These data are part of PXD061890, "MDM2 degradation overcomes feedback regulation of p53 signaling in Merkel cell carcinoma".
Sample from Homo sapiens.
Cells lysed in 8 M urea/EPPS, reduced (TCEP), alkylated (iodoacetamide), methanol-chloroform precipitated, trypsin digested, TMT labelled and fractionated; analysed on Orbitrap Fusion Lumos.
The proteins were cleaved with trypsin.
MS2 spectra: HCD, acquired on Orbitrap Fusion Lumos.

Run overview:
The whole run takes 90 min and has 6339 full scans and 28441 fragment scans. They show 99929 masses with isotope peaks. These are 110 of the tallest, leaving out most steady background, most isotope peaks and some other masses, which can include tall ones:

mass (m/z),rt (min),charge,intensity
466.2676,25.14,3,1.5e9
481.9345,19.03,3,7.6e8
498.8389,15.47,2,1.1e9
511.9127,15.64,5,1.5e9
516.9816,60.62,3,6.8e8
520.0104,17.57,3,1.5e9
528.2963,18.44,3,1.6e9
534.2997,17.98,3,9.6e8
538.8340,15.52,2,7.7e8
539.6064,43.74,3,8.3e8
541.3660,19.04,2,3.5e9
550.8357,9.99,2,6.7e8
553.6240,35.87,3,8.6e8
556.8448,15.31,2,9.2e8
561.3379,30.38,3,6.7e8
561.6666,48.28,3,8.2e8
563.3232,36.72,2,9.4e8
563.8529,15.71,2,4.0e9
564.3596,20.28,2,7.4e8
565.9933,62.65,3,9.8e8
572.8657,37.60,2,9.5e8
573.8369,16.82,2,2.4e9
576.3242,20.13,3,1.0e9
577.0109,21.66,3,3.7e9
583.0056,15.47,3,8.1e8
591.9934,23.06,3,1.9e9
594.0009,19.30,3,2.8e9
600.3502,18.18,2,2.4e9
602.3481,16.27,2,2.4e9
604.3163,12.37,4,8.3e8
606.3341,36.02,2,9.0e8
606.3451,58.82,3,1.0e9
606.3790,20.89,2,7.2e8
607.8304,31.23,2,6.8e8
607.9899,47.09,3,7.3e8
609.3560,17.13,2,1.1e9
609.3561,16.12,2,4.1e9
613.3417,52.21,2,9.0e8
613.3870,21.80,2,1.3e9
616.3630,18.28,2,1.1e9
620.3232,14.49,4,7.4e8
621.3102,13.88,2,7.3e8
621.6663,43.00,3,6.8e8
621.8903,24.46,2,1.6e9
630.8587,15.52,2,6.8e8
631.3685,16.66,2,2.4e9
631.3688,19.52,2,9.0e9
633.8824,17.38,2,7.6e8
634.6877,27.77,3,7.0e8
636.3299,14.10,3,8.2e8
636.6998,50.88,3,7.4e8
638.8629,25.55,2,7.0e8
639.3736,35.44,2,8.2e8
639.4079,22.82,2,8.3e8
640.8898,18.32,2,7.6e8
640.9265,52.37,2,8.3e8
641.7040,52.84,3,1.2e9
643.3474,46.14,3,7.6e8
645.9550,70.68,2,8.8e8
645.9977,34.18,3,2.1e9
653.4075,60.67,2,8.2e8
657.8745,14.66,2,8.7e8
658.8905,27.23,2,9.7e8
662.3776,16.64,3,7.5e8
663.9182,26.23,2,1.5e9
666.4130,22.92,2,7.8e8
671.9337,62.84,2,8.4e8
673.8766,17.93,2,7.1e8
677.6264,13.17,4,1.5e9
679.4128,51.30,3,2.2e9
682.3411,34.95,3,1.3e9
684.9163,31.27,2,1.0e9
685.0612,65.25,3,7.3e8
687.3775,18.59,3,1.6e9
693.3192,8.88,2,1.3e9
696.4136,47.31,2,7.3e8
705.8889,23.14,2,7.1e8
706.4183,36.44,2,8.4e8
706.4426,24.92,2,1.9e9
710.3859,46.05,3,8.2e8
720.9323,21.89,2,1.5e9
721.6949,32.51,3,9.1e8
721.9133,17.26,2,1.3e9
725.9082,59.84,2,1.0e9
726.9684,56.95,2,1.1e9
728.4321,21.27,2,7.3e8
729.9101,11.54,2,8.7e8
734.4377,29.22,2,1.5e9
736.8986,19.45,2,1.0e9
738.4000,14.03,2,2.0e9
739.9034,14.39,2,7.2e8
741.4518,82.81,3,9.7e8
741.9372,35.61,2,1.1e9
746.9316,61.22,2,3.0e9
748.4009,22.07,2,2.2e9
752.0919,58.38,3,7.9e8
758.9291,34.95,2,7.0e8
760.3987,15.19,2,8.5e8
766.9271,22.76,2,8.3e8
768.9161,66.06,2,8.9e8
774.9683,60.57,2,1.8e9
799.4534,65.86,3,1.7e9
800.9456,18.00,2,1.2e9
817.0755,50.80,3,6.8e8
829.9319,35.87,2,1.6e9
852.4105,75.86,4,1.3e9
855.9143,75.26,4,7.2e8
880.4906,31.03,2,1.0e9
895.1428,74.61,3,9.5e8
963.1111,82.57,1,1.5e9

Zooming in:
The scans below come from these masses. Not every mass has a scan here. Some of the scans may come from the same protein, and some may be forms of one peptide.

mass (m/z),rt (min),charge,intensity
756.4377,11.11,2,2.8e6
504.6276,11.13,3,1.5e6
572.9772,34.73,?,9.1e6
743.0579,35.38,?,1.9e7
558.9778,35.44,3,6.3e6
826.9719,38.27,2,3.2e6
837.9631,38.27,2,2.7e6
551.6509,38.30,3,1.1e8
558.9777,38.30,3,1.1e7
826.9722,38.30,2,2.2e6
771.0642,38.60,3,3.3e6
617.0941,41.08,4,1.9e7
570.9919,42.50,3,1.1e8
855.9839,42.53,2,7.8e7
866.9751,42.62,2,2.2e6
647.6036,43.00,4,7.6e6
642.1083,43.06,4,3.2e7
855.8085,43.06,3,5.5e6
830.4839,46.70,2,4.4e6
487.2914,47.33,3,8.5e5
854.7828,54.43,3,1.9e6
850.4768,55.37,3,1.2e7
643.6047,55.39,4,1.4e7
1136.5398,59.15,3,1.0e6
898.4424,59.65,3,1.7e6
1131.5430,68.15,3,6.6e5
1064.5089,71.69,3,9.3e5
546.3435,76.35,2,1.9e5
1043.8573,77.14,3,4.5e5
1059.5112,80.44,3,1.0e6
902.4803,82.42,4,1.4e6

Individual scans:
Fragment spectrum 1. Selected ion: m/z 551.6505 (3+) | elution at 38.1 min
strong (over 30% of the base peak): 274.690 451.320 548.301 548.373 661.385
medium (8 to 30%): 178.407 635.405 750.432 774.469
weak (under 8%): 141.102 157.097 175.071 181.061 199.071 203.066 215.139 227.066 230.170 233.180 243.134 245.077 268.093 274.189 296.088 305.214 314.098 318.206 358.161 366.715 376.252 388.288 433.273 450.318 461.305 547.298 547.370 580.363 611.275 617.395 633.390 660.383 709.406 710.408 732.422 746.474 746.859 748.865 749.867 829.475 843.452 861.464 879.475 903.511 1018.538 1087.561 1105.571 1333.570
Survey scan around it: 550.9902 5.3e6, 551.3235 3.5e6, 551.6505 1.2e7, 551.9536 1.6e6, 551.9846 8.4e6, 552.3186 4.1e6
First choice: [+304.2071]-AGDLLEDSPK[+304.2071]
Match confidence: 99%
Source protein: Hepatoma-derived growth factor (HDGF, P51858)
Identified fragments: y1 451.320 | y2 548.373 | y2^2+ 274.690 | y3 635.405 | y3^2+ 318.206 | y4 750.432 | y5 879.475 | b1 376.252 | b2 433.273 | b3 548.301 | b4 661.385 | b5 774.469 | b6 903.511 | b7 1018.538 | b8 1105.571 | y3-H2O 617.395 | y4-H2O 732.422 | y4-H2O^2+ 366.715 | y5-H2O 861.464 | b8-H2O 1087.561 | a4 633.390 | a5 746.474 | DS-CO internal 175.071 | DS internal 203.066 | LE-CO internal 215.139 | ED-H2O internal 227.066 | LE internal 243.134 | ED internal 245.077 | LED internal 358.161 | whole tag 305.214

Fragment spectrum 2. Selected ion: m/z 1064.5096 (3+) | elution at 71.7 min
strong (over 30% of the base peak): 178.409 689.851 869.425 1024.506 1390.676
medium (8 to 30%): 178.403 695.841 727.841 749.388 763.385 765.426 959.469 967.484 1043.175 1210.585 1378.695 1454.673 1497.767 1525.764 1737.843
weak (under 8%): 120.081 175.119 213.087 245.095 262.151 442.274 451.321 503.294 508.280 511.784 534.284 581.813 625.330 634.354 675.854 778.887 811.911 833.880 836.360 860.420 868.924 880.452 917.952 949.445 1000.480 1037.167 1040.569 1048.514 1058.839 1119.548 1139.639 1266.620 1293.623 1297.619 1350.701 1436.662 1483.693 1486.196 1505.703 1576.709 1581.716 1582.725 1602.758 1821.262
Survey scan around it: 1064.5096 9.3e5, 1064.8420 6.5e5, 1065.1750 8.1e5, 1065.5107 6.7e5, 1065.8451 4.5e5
First choice: [+304.2071]-NDRPVEFSEFPDPM[+15.9949]WGSDYVQLSR
Match confidence: 99%
Source protein: Mitogen-activated protein kinase kinase kinase 4 (MAP3K4, Q9Y6R4)
Identified fragments: y1 175.119 | y2 262.151 | y4 503.294 | y6 765.426 | y7 880.452 | y8 967.484 | y9 1024.506 | y10 1210.585 | y12 1454.673 | y12^2+ 727.841 | y14^2+ 833.880 | b2 534.284 | b6^2+ 508.280 | b7^2+ 581.813 | b8^2+ 625.330 | b9 1378.695 | b9^2+ 689.851 | b10 1525.764 | b10^2+ 763.385 | b11^2+ 811.911 | b12 1737.843 | b12^2+ 869.425 | b13^2+ 917.952 | y11-CH4SO 1293.623 | y12-CH4SO 1390.676 | y12-H2O 1436.662 | y12-CH4SO^2+ 695.841 | y13-CH4SO 1505.703 | y14-CH4SO 1602.758 | b12-H2O^2+ 860.420 | a9 1350.701 | a10 1497.767 | precursor-CH4SO^3+ 1043.175 | precursor-NH3^3+ 1058.839 | PD internal 213.087 | PM[+15.9949] internal 245.095 | Imm-F 120.081

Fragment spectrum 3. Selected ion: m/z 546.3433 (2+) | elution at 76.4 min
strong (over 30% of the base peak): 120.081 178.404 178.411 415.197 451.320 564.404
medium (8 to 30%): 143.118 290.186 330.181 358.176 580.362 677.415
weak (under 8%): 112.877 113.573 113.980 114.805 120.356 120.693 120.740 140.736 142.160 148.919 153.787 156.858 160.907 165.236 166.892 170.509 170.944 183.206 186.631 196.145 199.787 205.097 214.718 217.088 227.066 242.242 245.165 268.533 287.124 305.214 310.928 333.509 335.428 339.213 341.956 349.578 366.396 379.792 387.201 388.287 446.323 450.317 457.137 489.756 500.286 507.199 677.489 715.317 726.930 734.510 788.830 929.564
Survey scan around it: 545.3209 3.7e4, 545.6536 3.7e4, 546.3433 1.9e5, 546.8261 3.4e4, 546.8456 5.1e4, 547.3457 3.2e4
First choice: [+42.0106]-PAFGLLK[+304.2071]
Match confidence: 45%
Other candidates: [+42.0106]-PAFLGLK[+304.2071] (25%)
Identified fragments (best match): y1 451.320 | y2 564.404 | y3 677.489 | y4 734.510 | b3 358.176 | b4 415.197 | a3 330.181 | a4 387.201 | FG internal 205.097 | Imm-F 120.081 | whole tag 305.214

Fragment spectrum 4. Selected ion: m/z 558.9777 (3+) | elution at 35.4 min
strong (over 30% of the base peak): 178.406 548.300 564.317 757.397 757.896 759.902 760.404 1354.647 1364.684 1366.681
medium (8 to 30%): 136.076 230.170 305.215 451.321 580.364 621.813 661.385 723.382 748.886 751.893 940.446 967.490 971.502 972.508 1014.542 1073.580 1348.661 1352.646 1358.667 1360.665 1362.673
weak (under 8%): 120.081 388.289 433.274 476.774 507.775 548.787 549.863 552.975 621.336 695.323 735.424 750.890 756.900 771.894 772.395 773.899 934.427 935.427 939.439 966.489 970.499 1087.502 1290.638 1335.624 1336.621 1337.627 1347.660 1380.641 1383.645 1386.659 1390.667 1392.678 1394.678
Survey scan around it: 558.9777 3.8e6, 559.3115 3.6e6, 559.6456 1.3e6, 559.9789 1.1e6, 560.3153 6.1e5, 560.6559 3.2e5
First choice: not identified

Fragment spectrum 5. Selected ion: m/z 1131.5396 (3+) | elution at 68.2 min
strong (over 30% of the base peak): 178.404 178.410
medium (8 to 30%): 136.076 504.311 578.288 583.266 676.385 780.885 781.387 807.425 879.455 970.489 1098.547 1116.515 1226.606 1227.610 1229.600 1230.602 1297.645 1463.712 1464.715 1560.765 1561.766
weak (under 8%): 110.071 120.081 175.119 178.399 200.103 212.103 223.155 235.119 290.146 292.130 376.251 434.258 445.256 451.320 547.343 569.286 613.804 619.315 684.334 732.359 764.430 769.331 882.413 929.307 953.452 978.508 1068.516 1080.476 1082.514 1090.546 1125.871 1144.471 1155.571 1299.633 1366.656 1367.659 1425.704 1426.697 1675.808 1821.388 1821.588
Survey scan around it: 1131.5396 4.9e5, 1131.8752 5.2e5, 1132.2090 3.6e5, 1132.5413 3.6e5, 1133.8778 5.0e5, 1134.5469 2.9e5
First choice: [+304.2071]-EIEMYQGAAQYEN[+0.9840]PPHIYALADNMYR
Match confidence: 55%
Other candidates: [+304.2071]-EIEMYQGAAQYENPPHIYALADNMYR selected as M+1 (35%)
Source protein: Unconventional myosin-Ie (MYO1E, Q12965)
Identified fragments (best match): y1 175.119 | y4 583.266 | y6 769.331 | y7 882.413 | y8 953.452 | y9 1116.515 | y10 1229.600 | y11 1366.656 | y12 1463.712 | y12^2+ 732.359 | y13 1560.765 | y13^2+ 780.885 | b1 434.258 | b2 547.343 | b3 676.385 | b4 807.425 | b5 970.489 | b6 1098.547 | b7 1155.571 | b8 1226.606 | b9 1297.645 | b10 1425.704 | b16^2+ 1082.514 | precursor-NH3^3+ 1125.871 | AQ internal 200.103 | PH internal 235.119 | YQ internal 292.130 | PPHI internal 445.256 | Imm-H 110.071 | Imm-Y 136.076 | y13^2+ isotope 781.387 | b8 isotope 1227.610 | y10 isotope 1230.602 | b10 isotope 1426.697 | y12 isotope 1464.715 | y13 isotope 1561.766

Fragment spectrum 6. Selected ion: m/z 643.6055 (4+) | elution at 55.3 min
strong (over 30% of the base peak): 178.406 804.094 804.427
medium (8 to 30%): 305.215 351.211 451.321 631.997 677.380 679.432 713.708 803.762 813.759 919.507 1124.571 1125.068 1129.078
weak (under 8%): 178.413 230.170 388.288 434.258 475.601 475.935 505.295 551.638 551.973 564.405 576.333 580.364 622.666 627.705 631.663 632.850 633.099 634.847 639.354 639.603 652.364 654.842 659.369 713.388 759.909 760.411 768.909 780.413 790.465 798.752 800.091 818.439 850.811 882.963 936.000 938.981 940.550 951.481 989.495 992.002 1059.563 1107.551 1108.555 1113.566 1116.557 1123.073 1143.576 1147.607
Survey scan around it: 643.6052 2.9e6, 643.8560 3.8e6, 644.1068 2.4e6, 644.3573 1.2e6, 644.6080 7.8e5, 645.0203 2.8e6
First choice: no confident match

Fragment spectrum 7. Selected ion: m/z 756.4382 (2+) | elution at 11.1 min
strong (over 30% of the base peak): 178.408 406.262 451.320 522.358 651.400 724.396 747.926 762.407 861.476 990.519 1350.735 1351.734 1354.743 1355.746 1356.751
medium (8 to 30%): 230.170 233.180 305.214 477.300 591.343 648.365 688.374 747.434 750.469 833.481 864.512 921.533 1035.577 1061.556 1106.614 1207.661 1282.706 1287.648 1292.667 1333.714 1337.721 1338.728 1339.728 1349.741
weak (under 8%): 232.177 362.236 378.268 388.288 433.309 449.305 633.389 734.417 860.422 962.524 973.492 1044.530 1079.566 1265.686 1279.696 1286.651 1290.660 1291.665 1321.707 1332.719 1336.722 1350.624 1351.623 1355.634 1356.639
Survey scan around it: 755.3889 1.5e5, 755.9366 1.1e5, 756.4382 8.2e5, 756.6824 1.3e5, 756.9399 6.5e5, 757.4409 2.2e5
First choice: [+304.2071]-TANGNVEAK[+304.2071]
Match confidence: 99%
Source protein: Metastasis-associated protein MTA1 (MTA1, Q13330) (or a close relative)
Identified fragments: y1 451.320 | y2 522.358 | y3 651.400 | y4 750.469 | y5 864.512 | y6 921.533 | y7 1035.577 | y8 1106.614 | b1 406.262 | b2 477.300 | b3 591.343 | b4 648.365 | b5 762.407 | b6 861.476 | b7 990.519 | b8 1061.556 | y1-H2O 433.309 | y3-H2O 633.389 | b7-NH3 973.492 | b8-NH3 1044.530 | a1 378.268 | a2 449.305 | a5 734.417 | a6 833.481 | a7 962.524 | precursor-H2O^2+ 747.434 | precursor-NH3^2+ 747.926 | whole tag 305.214

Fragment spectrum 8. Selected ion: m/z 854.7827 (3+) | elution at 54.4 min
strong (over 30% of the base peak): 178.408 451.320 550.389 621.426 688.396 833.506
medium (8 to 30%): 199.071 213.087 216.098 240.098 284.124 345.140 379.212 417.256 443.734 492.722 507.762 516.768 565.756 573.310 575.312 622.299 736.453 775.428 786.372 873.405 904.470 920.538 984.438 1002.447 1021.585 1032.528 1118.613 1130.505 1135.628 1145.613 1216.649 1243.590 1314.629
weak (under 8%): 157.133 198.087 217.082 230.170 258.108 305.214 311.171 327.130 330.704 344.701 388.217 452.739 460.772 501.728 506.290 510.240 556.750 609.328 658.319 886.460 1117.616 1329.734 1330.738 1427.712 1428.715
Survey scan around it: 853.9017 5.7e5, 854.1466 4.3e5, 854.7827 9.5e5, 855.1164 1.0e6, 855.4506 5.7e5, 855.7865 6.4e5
First choice: [+304.2071]-SNS[+79.9663]LSEQLAINTSPDAVK[+304.2071]
Match confidence: 90%
Other candidates: [+304.2071]-S[+79.9663]NSLSEQLAINTSPDAVK[+304.2071] (10%)
Source protein: FK506-binding protein 15 (FKBP15, Q5T1M5)
Identified fragments (best match): y1 451.320 | y2 550.389 | y3 621.426 | y4 736.453 | y5 833.506 | y5^2+ 417.256 | y6 920.538 | y6^2+ 460.772 | y7 1021.585 | y8 1135.628 | b2 506.290 | b4 786.372 | b5 873.405 | b6 1002.447 | b7 1130.505 | b8 1243.590 | b9 1314.629 | b10 1427.712 | y8-H2O 1117.616 | b3-H3PO4 575.312 | b4-H3PO4 688.396 | b5-H3PO4 775.428 | b6-H3PO4 904.470 | b6-H2O 984.438 | b7-H3PO4 1032.528 | b8-H3PO4 1145.613 | b9-H3PO4 1216.649 | b10-H3PO4 1329.734 | NT-H2O internal 198.087 | SE-H2O internal 199.071 | PD internal 213.087 | NT internal 216.098 | SE internal 217.082 | EQ-H2O internal 240.098 | EQ internal 258.108 | PDA internal 284.124 | SEQ-H2O internal 327.130 | SEQ internal 345.140 | whole tag 305.214 | b10-H3PO4 isotope 1330.738 | b10 isotope 1428.715

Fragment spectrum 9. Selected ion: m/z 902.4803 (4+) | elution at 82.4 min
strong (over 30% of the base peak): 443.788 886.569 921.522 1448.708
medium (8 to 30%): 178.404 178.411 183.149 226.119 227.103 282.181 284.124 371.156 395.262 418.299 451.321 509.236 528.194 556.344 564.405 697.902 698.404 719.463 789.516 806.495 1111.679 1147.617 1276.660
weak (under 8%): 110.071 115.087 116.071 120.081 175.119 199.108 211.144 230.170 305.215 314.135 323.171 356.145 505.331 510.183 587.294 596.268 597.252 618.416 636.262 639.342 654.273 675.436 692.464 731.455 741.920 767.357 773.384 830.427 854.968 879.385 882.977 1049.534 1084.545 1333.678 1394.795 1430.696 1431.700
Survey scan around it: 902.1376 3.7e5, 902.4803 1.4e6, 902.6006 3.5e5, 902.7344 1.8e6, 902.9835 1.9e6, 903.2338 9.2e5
First choice: [+304.2071]-LSLTSDPEEGDPLALGPESPGEPQPPQLK[+304.2071]
Match confidence: 99%
Source protein: FK506-binding protein 15 (FKBP15, Q5T1M5)
Identified fragments: y1 451.321 | y2 564.405 | y3 692.464 | y4 789.516 | y4^2+ 395.262 | y5 886.569 | y5^2+ 443.788 | y7 1111.679 | y7^2+ 556.344 | y10 1394.795 | y10^2+ 697.902 | y14^2+ 882.977 | b1 418.299 | b2 505.331 | b3 618.416 | b4 719.463 | b5 806.495 | b6 921.522 | b8 1147.617 | b9 1276.660 | b10 1333.678 | b11 1448.708 | y3-NH3 675.436 | b11-H2O 1430.696 | PL-CO internal 183.149 | PE-CO internal 199.108 | PL internal 211.144 | PQ internal 226.119 | PE internal 227.103 | PLA internal 282.181 | GPE internal 284.124 | PES internal 314.135 | PQP internal 323.171 | PEE internal 356.145 | GPES internal 371.156 | PGEPQ internal 509.236 | PEEGD internal 528.194 | PESPGE internal 597.252 | whole tag 305.215 | y10^2+ isotope 698.404 | b11-H2O isotope 1431.700

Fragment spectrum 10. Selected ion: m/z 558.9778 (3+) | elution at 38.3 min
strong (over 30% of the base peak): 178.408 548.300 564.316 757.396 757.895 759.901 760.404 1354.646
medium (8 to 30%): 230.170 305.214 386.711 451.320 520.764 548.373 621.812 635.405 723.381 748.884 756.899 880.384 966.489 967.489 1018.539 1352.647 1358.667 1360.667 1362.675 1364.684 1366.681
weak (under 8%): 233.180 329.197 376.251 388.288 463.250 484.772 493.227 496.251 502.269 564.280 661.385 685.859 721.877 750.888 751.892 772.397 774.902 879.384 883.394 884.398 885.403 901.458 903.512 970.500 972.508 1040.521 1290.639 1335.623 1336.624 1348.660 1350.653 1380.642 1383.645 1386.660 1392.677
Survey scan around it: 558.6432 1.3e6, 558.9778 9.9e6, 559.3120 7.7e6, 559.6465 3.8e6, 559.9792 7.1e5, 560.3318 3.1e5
Compared with scan 1, this peptide measures about 21.98 Da heavier. Shared peaks include scan 1's b1, b3, b4, b6, y1, y2 and y3. Moved by the same mass: scan 1's b7 to 1040.521, y5 to 901.458.
First choice: [+304.2071]-AGDLLEDSPK[+304.2071] plus a sodium ion in place of a proton (+21.982 Da), site not determined
Match confidence: 90%
Source protein: Hepatoma-derived growth factor (HDGF, P51858)
Identified fragments: y1 451.320 | y2 548.373 | y3 635.405 | y4^2+ 386.711 | y5 901.458 | y7^2+ 564.316 | b1 376.251 | b3 548.300 | b4 661.385 | b6 903.512 | b7 1040.521 | whole tag 305.214

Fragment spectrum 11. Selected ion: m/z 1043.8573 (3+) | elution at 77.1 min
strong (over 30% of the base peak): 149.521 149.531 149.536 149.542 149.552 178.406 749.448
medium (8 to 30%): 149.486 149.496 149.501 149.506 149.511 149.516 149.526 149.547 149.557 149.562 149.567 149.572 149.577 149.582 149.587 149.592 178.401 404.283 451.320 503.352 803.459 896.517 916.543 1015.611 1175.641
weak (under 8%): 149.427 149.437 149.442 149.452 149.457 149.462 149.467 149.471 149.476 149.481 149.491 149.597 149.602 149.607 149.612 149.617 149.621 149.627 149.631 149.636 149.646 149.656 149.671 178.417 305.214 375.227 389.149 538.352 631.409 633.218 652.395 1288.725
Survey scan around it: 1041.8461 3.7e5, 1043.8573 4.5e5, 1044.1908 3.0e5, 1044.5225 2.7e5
First choice: [+304.2071]-VVQGDLVC[+57.0215]LDEDIDDENFPNSK[+304.2071]
Match confidence: 99%
Source protein: Pseudouridylate synthase PUS7L (PUS7L, Q9H0K6)
Identified fragments: y1 451.320 | y2 538.352 | y3 652.395 | y4 749.448 | y4^2+ 375.227 | y5 896.517 | b1 404.283 | b2 503.352 | b3 631.409 | b5 803.459 | b6 916.543 | b7 1015.611 | b8 1175.641 | b9 1288.725 | C[+57.0215]LD internal 389.149 | whole tag 305.214

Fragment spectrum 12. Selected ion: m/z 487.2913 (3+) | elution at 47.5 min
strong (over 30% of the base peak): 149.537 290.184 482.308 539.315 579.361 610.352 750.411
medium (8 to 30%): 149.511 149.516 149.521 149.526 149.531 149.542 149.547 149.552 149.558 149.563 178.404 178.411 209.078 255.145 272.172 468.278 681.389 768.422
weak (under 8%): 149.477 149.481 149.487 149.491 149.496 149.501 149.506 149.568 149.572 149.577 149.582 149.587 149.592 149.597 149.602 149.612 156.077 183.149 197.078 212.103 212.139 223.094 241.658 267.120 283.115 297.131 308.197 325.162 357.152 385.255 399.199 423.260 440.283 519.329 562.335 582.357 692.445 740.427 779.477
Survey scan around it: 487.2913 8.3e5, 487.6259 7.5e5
First choice: [+304.2071]-YAAASLPPLPR
Match confidence: 99%
Source protein: HCLS1-binding protein 3 (HS1BP3, Q53T59)
Identified fragments: y2 272.172 | y3 385.255 | y4 482.308 | y4^2+ 241.658 | y5 579.361 | y5^2+ 290.184 | y6 692.445 | y7 779.477 | b1 468.278 | b2 539.315 | b3 610.352 | b4 681.389 | b5 768.422 | y2-NH3 255.145 | y5-NH3 562.335 | b5-H2O 750.411 | a1 440.283 | a3 582.357 | a5 740.427 | LPP internal 308.197

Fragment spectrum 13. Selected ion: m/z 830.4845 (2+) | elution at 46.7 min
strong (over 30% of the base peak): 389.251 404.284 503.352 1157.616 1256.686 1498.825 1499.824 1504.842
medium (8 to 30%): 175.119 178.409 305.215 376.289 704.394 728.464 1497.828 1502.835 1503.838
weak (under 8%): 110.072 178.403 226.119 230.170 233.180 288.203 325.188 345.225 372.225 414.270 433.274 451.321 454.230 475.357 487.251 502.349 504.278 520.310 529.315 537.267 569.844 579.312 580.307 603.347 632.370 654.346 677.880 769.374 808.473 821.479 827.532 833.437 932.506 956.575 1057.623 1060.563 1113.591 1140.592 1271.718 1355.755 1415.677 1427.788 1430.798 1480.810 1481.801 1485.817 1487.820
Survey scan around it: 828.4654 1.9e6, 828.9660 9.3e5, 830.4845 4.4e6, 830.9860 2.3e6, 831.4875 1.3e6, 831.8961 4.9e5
First choice: [+304.2071]-VVPQVETVDTLR
Match confidence: 99%
Source protein: Mitogen-activated protein kinase kinase kinase 4 (MAP3K4, Q9Y6R4)
Identified fragments: y1 175.119 | y2 288.203 | y3 389.251 | y4 504.278 | y5 603.347 | y6 704.394 | y7 833.437 | y8 932.506 | y9 1060.563 | y10 1157.616 | y10^2+ 579.312 | y11 1256.686 | b1 404.284 | b2 503.352 | b4 728.464 | b5 827.532 | b6 956.575 | b7 1057.623 | b9 1271.718 | y3-NH3 372.225 | y4-NH3 487.251 | y10-NH3 1140.592 | a1 376.289 | a2 475.357 | precursor-H2O^2+ 821.479 | PQ internal 226.119 | VPQ internal 325.188 | PQVE internal 454.230 | PQVETV internal 654.346 | whole tag 305.215

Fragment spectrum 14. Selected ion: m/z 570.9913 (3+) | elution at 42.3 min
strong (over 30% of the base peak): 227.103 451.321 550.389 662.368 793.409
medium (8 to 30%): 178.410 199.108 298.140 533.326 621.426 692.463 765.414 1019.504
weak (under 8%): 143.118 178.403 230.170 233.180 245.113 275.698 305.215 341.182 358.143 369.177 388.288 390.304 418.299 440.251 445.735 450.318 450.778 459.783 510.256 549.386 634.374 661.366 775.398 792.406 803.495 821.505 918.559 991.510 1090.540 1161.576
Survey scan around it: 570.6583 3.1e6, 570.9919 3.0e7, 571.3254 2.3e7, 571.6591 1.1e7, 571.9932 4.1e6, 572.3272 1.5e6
First choice: [+304.2071]-IDEMPEAAVK[+304.2071]
Match confidence: 99%
Source protein: Hepatoma-derived growth factor (HDGF, P51858)
Identified fragments: y1 451.321 | y2 550.389 | y2^2+ 275.698 | y3 621.426 | y4 692.463 | y5 821.505 | y6 918.559 | y6^2+ 459.783 | b1 418.299 | b2 533.326 | b3 662.368 | b4 793.409 | b6 1019.504 | b7 1090.540 | b8 1161.576 | y5-H2O 803.495 | y6-H2O^2+ 450.778 | b4-H2O 775.398 | a1 390.304 | a3 634.374 | a4 765.414 | a6 991.510 | PE-CO internal 199.108 | PE internal 227.103 | PEA internal 298.140 | EMP internal 358.143 | PEAA internal 369.177 | whole tag 305.215

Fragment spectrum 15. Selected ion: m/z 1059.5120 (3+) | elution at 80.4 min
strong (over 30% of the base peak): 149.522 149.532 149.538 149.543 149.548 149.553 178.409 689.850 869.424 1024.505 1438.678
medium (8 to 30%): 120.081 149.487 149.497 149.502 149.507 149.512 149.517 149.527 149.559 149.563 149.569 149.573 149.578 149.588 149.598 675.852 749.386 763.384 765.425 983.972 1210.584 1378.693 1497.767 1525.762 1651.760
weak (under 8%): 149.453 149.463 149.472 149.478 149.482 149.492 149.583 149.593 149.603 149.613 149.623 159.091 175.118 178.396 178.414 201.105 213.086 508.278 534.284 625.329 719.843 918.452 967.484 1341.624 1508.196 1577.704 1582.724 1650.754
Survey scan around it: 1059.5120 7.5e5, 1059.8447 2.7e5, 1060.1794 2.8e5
First choice: [+304.2071]-NDRPVEFSEFPDPMWGSDYVQLSR selected as M+1
Match confidence: 99%
Source protein: Mitogen-activated protein kinase kinase kinase 4 (MAP3K4, Q9Y6R4)
Identified fragments: y1 175.118 | y6 765.425 | y8 967.484 | y9 1024.505 | y10 1210.584 | y11 1341.624 | y12 1438.678 | y12^2+ 719.843 | y14 1650.754 | b2 534.284 | b6^2+ 508.278 | b8^2+ 625.329 | b9 1378.693 | b9^2+ 689.850 | b10 1525.762 | b10^2+ 763.384 | b12^2+ 869.424 | a10 1497.767 | Imm-F 120.081 | Imm-W 159.091 | y14 isotope 1651.760

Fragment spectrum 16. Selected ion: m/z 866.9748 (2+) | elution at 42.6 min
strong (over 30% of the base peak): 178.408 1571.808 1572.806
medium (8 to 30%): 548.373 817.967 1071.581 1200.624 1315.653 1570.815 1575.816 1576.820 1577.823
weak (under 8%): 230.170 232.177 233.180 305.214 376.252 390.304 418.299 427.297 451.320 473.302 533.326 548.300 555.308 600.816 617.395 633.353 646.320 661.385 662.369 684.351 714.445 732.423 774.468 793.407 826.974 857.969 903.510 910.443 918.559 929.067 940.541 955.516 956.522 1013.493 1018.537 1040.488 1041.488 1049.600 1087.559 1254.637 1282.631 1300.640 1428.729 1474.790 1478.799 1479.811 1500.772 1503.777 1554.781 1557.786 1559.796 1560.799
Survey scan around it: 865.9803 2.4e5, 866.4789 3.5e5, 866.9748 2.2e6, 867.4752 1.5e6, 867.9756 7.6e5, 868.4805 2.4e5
Relative to scan 14, the neutral mass is about 21.98 Da heavier. Shared peaks include scan 14's b1, b2, b3, b4 and y1. Moved by the same mass: that scan's b6 to 1041.488, y6 to 940.541.
First choice: [+304.2071]-IDEMPEAAVK[+304.2071] + a sodium ion in place of a proton (+21.982 Da) (site open)
Match confidence: 90%
Source protein: Hepatoma-derived growth factor (HDGF, P51858)
Identified fragments: y1 451.320 | y6 940.541 | y7 1071.581 | y8 1200.624 | y8^2+ 600.816 | y9 1315.653 | b1 418.299 | b2 533.326 | b3 662.369 | b4 793.407 | b6 1041.488 | b9 1282.631 | a1 390.304 | a6 1013.493 | a9 1254.637 | precursor-H2O^2+ 857.969 | whole tag 305.214

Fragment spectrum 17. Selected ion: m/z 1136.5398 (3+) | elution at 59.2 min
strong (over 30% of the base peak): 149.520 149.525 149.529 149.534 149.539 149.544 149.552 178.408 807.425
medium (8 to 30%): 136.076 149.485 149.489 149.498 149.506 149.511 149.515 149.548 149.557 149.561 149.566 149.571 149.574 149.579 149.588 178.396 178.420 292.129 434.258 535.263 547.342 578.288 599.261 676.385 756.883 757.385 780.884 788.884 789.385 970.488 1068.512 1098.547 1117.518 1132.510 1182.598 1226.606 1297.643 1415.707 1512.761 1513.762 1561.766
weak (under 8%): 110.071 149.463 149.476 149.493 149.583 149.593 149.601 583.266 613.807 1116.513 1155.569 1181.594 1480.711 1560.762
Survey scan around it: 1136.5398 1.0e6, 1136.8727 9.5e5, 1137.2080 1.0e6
First choice: [+304.2071]-EIEMYQGAAQYENPPHIYALADNM[+15.9949]YR
Match confidence: 90%
Source protein: Unconventional myosin-Ie (MYO1E, Q12965)
Identified fragments: y4 599.261 | y9 1132.510 | y13^2+ 788.884 | b1 434.258 | b2 547.342 | b3 676.385 | b4 807.425 | b5 970.488 | b6 1098.547 | b7 1155.569 | b8 1226.606 | b9 1297.643 | y4-CH4SO 535.263 | y9-CH4SO 1068.512 | y10-CH4SO 1181.594 | y12-CH4SO 1415.707 | y13-CH4SO 1512.761 | y13-CH4SO^2+ 756.883 | Imm-H 110.071 | Imm-Y 136.076 | y13-CH4SO^2+ isotope 757.385 | y13^2+ isotope 789.385 | y10-CH4SO isotope 1182.598 | y13-CH4SO isotope 1513.762

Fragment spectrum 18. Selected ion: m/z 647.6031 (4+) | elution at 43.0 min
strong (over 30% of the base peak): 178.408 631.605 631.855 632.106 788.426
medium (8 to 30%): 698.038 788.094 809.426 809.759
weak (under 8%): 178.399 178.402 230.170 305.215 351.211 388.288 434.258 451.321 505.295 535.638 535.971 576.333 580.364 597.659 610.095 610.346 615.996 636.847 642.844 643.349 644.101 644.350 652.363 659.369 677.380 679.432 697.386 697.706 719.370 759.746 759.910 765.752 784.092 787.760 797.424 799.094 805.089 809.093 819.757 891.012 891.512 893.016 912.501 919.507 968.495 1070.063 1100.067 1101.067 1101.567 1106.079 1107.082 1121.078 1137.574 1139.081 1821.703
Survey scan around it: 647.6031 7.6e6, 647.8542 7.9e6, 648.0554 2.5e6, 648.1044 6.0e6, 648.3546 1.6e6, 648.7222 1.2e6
First choice: [+304.2071]-EAATLEVERPLPM[+15.9949]EVEK[+304.2071] with a sodium ion in place of a proton (+21.982 Da); the site is not settled
Match confidence: 40%
Source protein: Hepatoma-derived growth factor (HDGF, P51858), if the peptide is right
Identified fragments: y1 451.321 | y2 580.364 | y3 679.432 | y8^2+ 642.844 | b1 434.258 | b2 505.295 | b3 576.333 | b4 677.380 | b6 919.507 | b9^2+ 652.363 | b4-H2O 659.369 | a6 891.512 | precursor-CH4SO^4+ 631.605 | precursor-NH3^4+ 643.349 | whole tag 305.215 | precursor-CH4SO^4+ isotope 631.855 | precursor-CH4SO^4+ 2nd isotope 632.106

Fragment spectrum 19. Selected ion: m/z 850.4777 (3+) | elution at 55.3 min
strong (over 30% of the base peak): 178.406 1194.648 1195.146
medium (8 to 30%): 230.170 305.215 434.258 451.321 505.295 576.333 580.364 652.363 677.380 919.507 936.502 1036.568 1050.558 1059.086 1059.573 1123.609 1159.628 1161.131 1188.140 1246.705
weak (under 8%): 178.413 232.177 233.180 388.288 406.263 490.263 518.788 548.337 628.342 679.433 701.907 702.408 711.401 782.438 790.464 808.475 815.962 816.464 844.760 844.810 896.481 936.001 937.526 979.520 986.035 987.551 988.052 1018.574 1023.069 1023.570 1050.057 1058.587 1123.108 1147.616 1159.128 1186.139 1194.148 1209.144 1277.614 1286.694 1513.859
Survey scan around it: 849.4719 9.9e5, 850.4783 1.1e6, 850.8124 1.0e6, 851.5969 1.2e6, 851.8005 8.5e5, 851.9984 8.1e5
First choice: [+304.2071]-EAATLEVERPLPMEVEK[+304.2071]
Match confidence: 99%
Source protein: Hepatoma-derived growth factor (HDGF, P51858)
Identified fragments: y1 451.321 | y2 580.364 | y3 679.433 | y4 808.475 | y6 1036.568 | y6^2+ 518.788 | y8 1246.705 | y9^2+ 701.907 | y11^2+ 815.962 | y14^2+ 987.551 | y15^2+ 1023.069 | y16^2+ 1058.587 | b1 434.258 | b2 505.295 | b3 576.333 | b4 677.380 | b5 790.464 | b6 919.507 | b7 1018.574 | b8 1147.616 | b9^2+ 652.363 | b11 1513.859 | b14^2+ 936.001 | b16^2+ 1050.057 | b9-NH3 1286.694 | a1 406.263 | a3 548.337 | precursor-NH3^3+ 844.810 | whole tag 305.215 | y9^2+ isotope 702.408 | y11^2+ isotope 816.464 | b14^2+ isotope 936.502 | y14^2+ isotope 988.052 | y15^2+ isotope 1023.570 | b16^2+ isotope 1050.558

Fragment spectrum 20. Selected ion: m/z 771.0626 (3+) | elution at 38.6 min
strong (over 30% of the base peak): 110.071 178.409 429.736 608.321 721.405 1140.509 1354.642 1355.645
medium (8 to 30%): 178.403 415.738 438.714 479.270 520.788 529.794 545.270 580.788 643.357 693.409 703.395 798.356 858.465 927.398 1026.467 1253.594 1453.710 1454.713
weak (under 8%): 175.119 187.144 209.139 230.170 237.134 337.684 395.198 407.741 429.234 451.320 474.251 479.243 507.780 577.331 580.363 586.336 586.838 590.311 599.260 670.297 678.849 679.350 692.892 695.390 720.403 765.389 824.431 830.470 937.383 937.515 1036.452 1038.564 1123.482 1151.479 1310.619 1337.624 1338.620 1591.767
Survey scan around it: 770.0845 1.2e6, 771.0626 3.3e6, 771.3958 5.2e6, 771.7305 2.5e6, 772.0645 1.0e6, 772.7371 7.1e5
First choice: [+304.2071]-SESIHVTLNVEQAC[+57.0215]YTR
Match confidence: 99%
Source protein: Unconventional myosin-Ie (MYO1E, Q12965)
Identified fragments: y1 175.119 | y4 599.260 | y5 670.297 | y6 798.356 | y7 927.398 | y8 1026.467 | y9 1140.509 | y10 1253.594 | y11 1354.642 | y12 1453.710 | b3 608.321 | b4 721.405 | b5 858.465 | b5^2+ 429.736 | b6^2+ 479.270 | b7^2+ 529.794 | b8^2+ 586.336 | b9^2+ 643.357 | b10^2+ 692.892 | y9-NH3 1123.482 | y11-NH3 1337.624 | b3-H2O 590.311 | b4-H2O 703.395 | b7-H2O^2+ 520.788 | b8-H2O^2+ 577.331 | a4 693.409 | a5 830.470 | precursor-NH3^3+ 765.389 | HV-CO internal 209.139 | HV internal 237.134 | Imm-H 110.071 | b8^2+ isotope 586.838 | y11-NH3 isotope 1338.620 | y11 isotope 1355.645 | y12 isotope 1454.713

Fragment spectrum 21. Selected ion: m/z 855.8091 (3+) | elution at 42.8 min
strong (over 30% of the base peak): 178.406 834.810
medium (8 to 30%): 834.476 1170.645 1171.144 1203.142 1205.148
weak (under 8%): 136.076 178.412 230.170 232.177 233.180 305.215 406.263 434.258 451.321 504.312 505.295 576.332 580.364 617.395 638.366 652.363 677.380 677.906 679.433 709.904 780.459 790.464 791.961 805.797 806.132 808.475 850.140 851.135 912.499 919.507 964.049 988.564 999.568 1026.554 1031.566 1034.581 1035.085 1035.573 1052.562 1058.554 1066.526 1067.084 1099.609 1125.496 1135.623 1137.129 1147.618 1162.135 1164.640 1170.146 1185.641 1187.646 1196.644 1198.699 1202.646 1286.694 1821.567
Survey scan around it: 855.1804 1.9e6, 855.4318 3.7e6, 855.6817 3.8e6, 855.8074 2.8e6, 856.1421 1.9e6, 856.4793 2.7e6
Relative to scan 19, this peptide measures about 15.99 Da heavier. The peaks in common include that scan's b5, b6, b8, b9^2+, y1, y2, y3 and y4. Moved by the same mass, divided by the ion's charge: scan 19's y6 to 1052.562, y9^2+ to 709.904.
First choice: [+304.2071]-EAATLEVERPLPM[+15.9949]EVEK[+304.2071]
Match confidence: 90%
Source protein: Hepatoma-derived growth factor (HDGF, P51858)
Identified fragments: y1 451.321 | y2 580.364 | y3 679.433 | y4 808.475 | y6 1052.562 | y9^2+ 709.904 | b1 434.258 | b2 505.295 | b3 576.332 | b4 677.380 | b5 790.464 | b6 919.507 | b8 1147.618 | b9^2+ 652.363 | y6-CH4SO 988.564 | y8-CH4SO 1198.699 | y9-CH4SO^2+ 677.906 | b9-NH3 1286.694 | a1 406.263 | precursor-CH4SO^3+ 834.476 | precursor-NH3^3+ 850.140 | whole tag 305.215

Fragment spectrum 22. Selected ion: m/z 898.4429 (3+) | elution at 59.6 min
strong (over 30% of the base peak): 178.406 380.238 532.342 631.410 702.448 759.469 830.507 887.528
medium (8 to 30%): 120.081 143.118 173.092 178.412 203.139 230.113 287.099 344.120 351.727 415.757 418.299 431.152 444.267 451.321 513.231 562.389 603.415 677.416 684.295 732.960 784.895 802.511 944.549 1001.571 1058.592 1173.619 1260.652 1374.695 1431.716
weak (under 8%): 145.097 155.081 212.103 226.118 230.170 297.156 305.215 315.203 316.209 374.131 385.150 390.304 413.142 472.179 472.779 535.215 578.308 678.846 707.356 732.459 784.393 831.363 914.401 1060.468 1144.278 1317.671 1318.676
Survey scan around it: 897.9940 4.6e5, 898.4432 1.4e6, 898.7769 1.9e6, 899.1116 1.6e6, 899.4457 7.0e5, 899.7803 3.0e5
First choice: [+304.2071]-LNVAGAGGGGDSGGGPGAATDGNFTAGLA
Match confidence: 99%
Source protein: Zinc finger and BTB domain-containing protein 7A (ZBTB7A, O95365)
Identified fragments: y2 203.139 | b1 418.299 | b2 532.342 | b3 631.410 | b4 702.448 | b5 759.469 | b6 830.507 | b7 887.528 | b8 944.549 | b9 1001.571 | b10 1058.592 | b11 1173.619 | b12 1260.652 | b13 1317.671 | b14 1374.695 | b15 1431.716 | a1 390.304 | a3 603.415 | a6 802.511 | AT-CO internal 145.097 | GP internal 155.081 | AT internal 173.092 | GGP internal 212.103 | PGA internal 226.118 | TAG internal 230.113 | DGN internal 287.099 | PGAA internal 297.156 | PGAATD internal 513.231 | Imm-F 120.081 | whole tag 305.215 | b13 isotope 1318.676

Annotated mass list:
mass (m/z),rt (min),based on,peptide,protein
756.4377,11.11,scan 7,[+304.2071]-TANGNVEAK[+304.2071],MTA1 (or a close relative)
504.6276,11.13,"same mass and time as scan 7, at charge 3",[+304.2071]-TANGNVEAK[+304.2071],MTA1 (or a close relative)
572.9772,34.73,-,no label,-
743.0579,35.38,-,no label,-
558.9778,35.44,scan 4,no label,-
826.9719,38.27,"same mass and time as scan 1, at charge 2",[+304.2071]-AGDLLEDSPK[+304.2071],HDGF
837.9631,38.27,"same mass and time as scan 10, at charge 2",[+304.2071]-AGDLLEDSPK[+304.2071] with a sodium ion in place of a proton (+21.982 Da) (unlocalised),HDGF
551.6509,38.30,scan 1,[+304.2071]-AGDLLEDSPK[+304.2071],HDGF
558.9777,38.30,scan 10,"[+304.2071]-AGDLLEDSPK[+304.2071] plus a sodium ion in place of a proton (+21.982 Da), site not determined",HDGF
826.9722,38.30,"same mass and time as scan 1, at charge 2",[+304.2071]-AGDLLEDSPK[+304.2071],HDGF
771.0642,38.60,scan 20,[+304.2071]-SESIHVTLNVEQAC[+57.0215]YTR,MYO1E
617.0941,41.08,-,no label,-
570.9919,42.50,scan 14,[+304.2071]-IDEMPEAAVK[+304.2071],HDGF
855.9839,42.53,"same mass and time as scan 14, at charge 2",[+304.2071]-IDEMPEAAVK[+304.2071],HDGF
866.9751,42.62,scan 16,"[+304.2071]-IDEMPEAAVK[+304.2071] plus a sodium ion in place of a proton (+21.982 Da), site not determined",HDGF
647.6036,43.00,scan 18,[+304.2071]-EAATLEVERPLPM[+15.9949]EVEK[+304.2071] + a sodium ion in place of a proton (+21.982 Da) (site open) (only a guess),"HDGF, if the peptide is right"
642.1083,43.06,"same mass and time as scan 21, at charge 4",[+304.2071]-EAATLEVERPLPM[+15.9949]EVEK[+304.2071],HDGF
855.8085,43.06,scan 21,[+304.2071]-EAATLEVERPLPM[+15.9949]EVEK[+304.2071],HDGF
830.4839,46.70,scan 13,[+304.2071]-VVPQVETVDTLR,MAP3K4
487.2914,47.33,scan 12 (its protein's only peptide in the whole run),[+304.2071]-YAAASLPPLPR,HS1BP3 (rests on one peptide)
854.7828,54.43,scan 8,[+304.2071]-SNS[+79.9663]LSEQLAINTSPDAVK[+304.2071] (site uncertain),FKBP15
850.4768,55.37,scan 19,[+304.2071]-EAATLEVERPLPMEVEK[+304.2071],HDGF
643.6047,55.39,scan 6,no label,-
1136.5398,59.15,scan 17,[+304.2071]-EIEMYQGAAQYENPPHIYALADNM[+15.9949]YR,MYO1E
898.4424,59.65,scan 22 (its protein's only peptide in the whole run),[+304.2071]-LNVAGAGGGGDSGGGPGAATDGNFTAGLA,ZBTB7A (rests on one peptide)
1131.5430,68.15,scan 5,[+304.2071]-EIEMYQGAAQYEN[+0.9840]PPHIYALADNMYR (uncertain),MYO1E
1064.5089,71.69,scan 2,[+304.2071]-NDRPVEFSEFPDPM[+15.9949]WGSDYVQLSR,MAP3K4
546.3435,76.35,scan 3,[+42.0106]-PAFGLLK[+304.2071] (only a guess),-
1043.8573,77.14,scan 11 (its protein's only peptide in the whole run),[+304.2071]-VVQGDLVC[+57.0215]LDEDIDDENFPNSK[+304.2071],PUS7L (rests on one peptide)
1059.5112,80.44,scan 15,[+304.2071]-NDRPVEFSEFPDPMWGSDYVQLSR selected as M+1,MAP3K4
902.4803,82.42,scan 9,[+304.2071]-LSLTSDPEEGDPLALGPESPGEPQPPQLK[+304.2071],FKBP15

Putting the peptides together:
- Scans 1, 10, 14, 16, 19 and 21: 3 peptides of Hepatoma-derived growth factor (HDGF, P51858). These scans cover residues 30-39, 158-167 and 181-197 of its 240 residues. Scan 18 may belong here too.
- Scans 2, 13 and 15: 2 peptides of Mitogen-activated protein kinase kinase kinase 4 (MAP3K4, Q9Y6R4). These scans cover residues 564-587 and 927-938 of its 1608 residues.
- Scans 5, 17 and 20: 2 peptides of Unconventional myosin-Ie (MYO1E, Q12965). These scans cover residues 72-97 and 336-352 of its 1108 residues.
- Scans 8 and 9: 2 peptides of FK506-binding protein 15 (FKBP15, Q5T1M5). These scans cover residues 344-361 and 1096-1124 of its 1219 residues.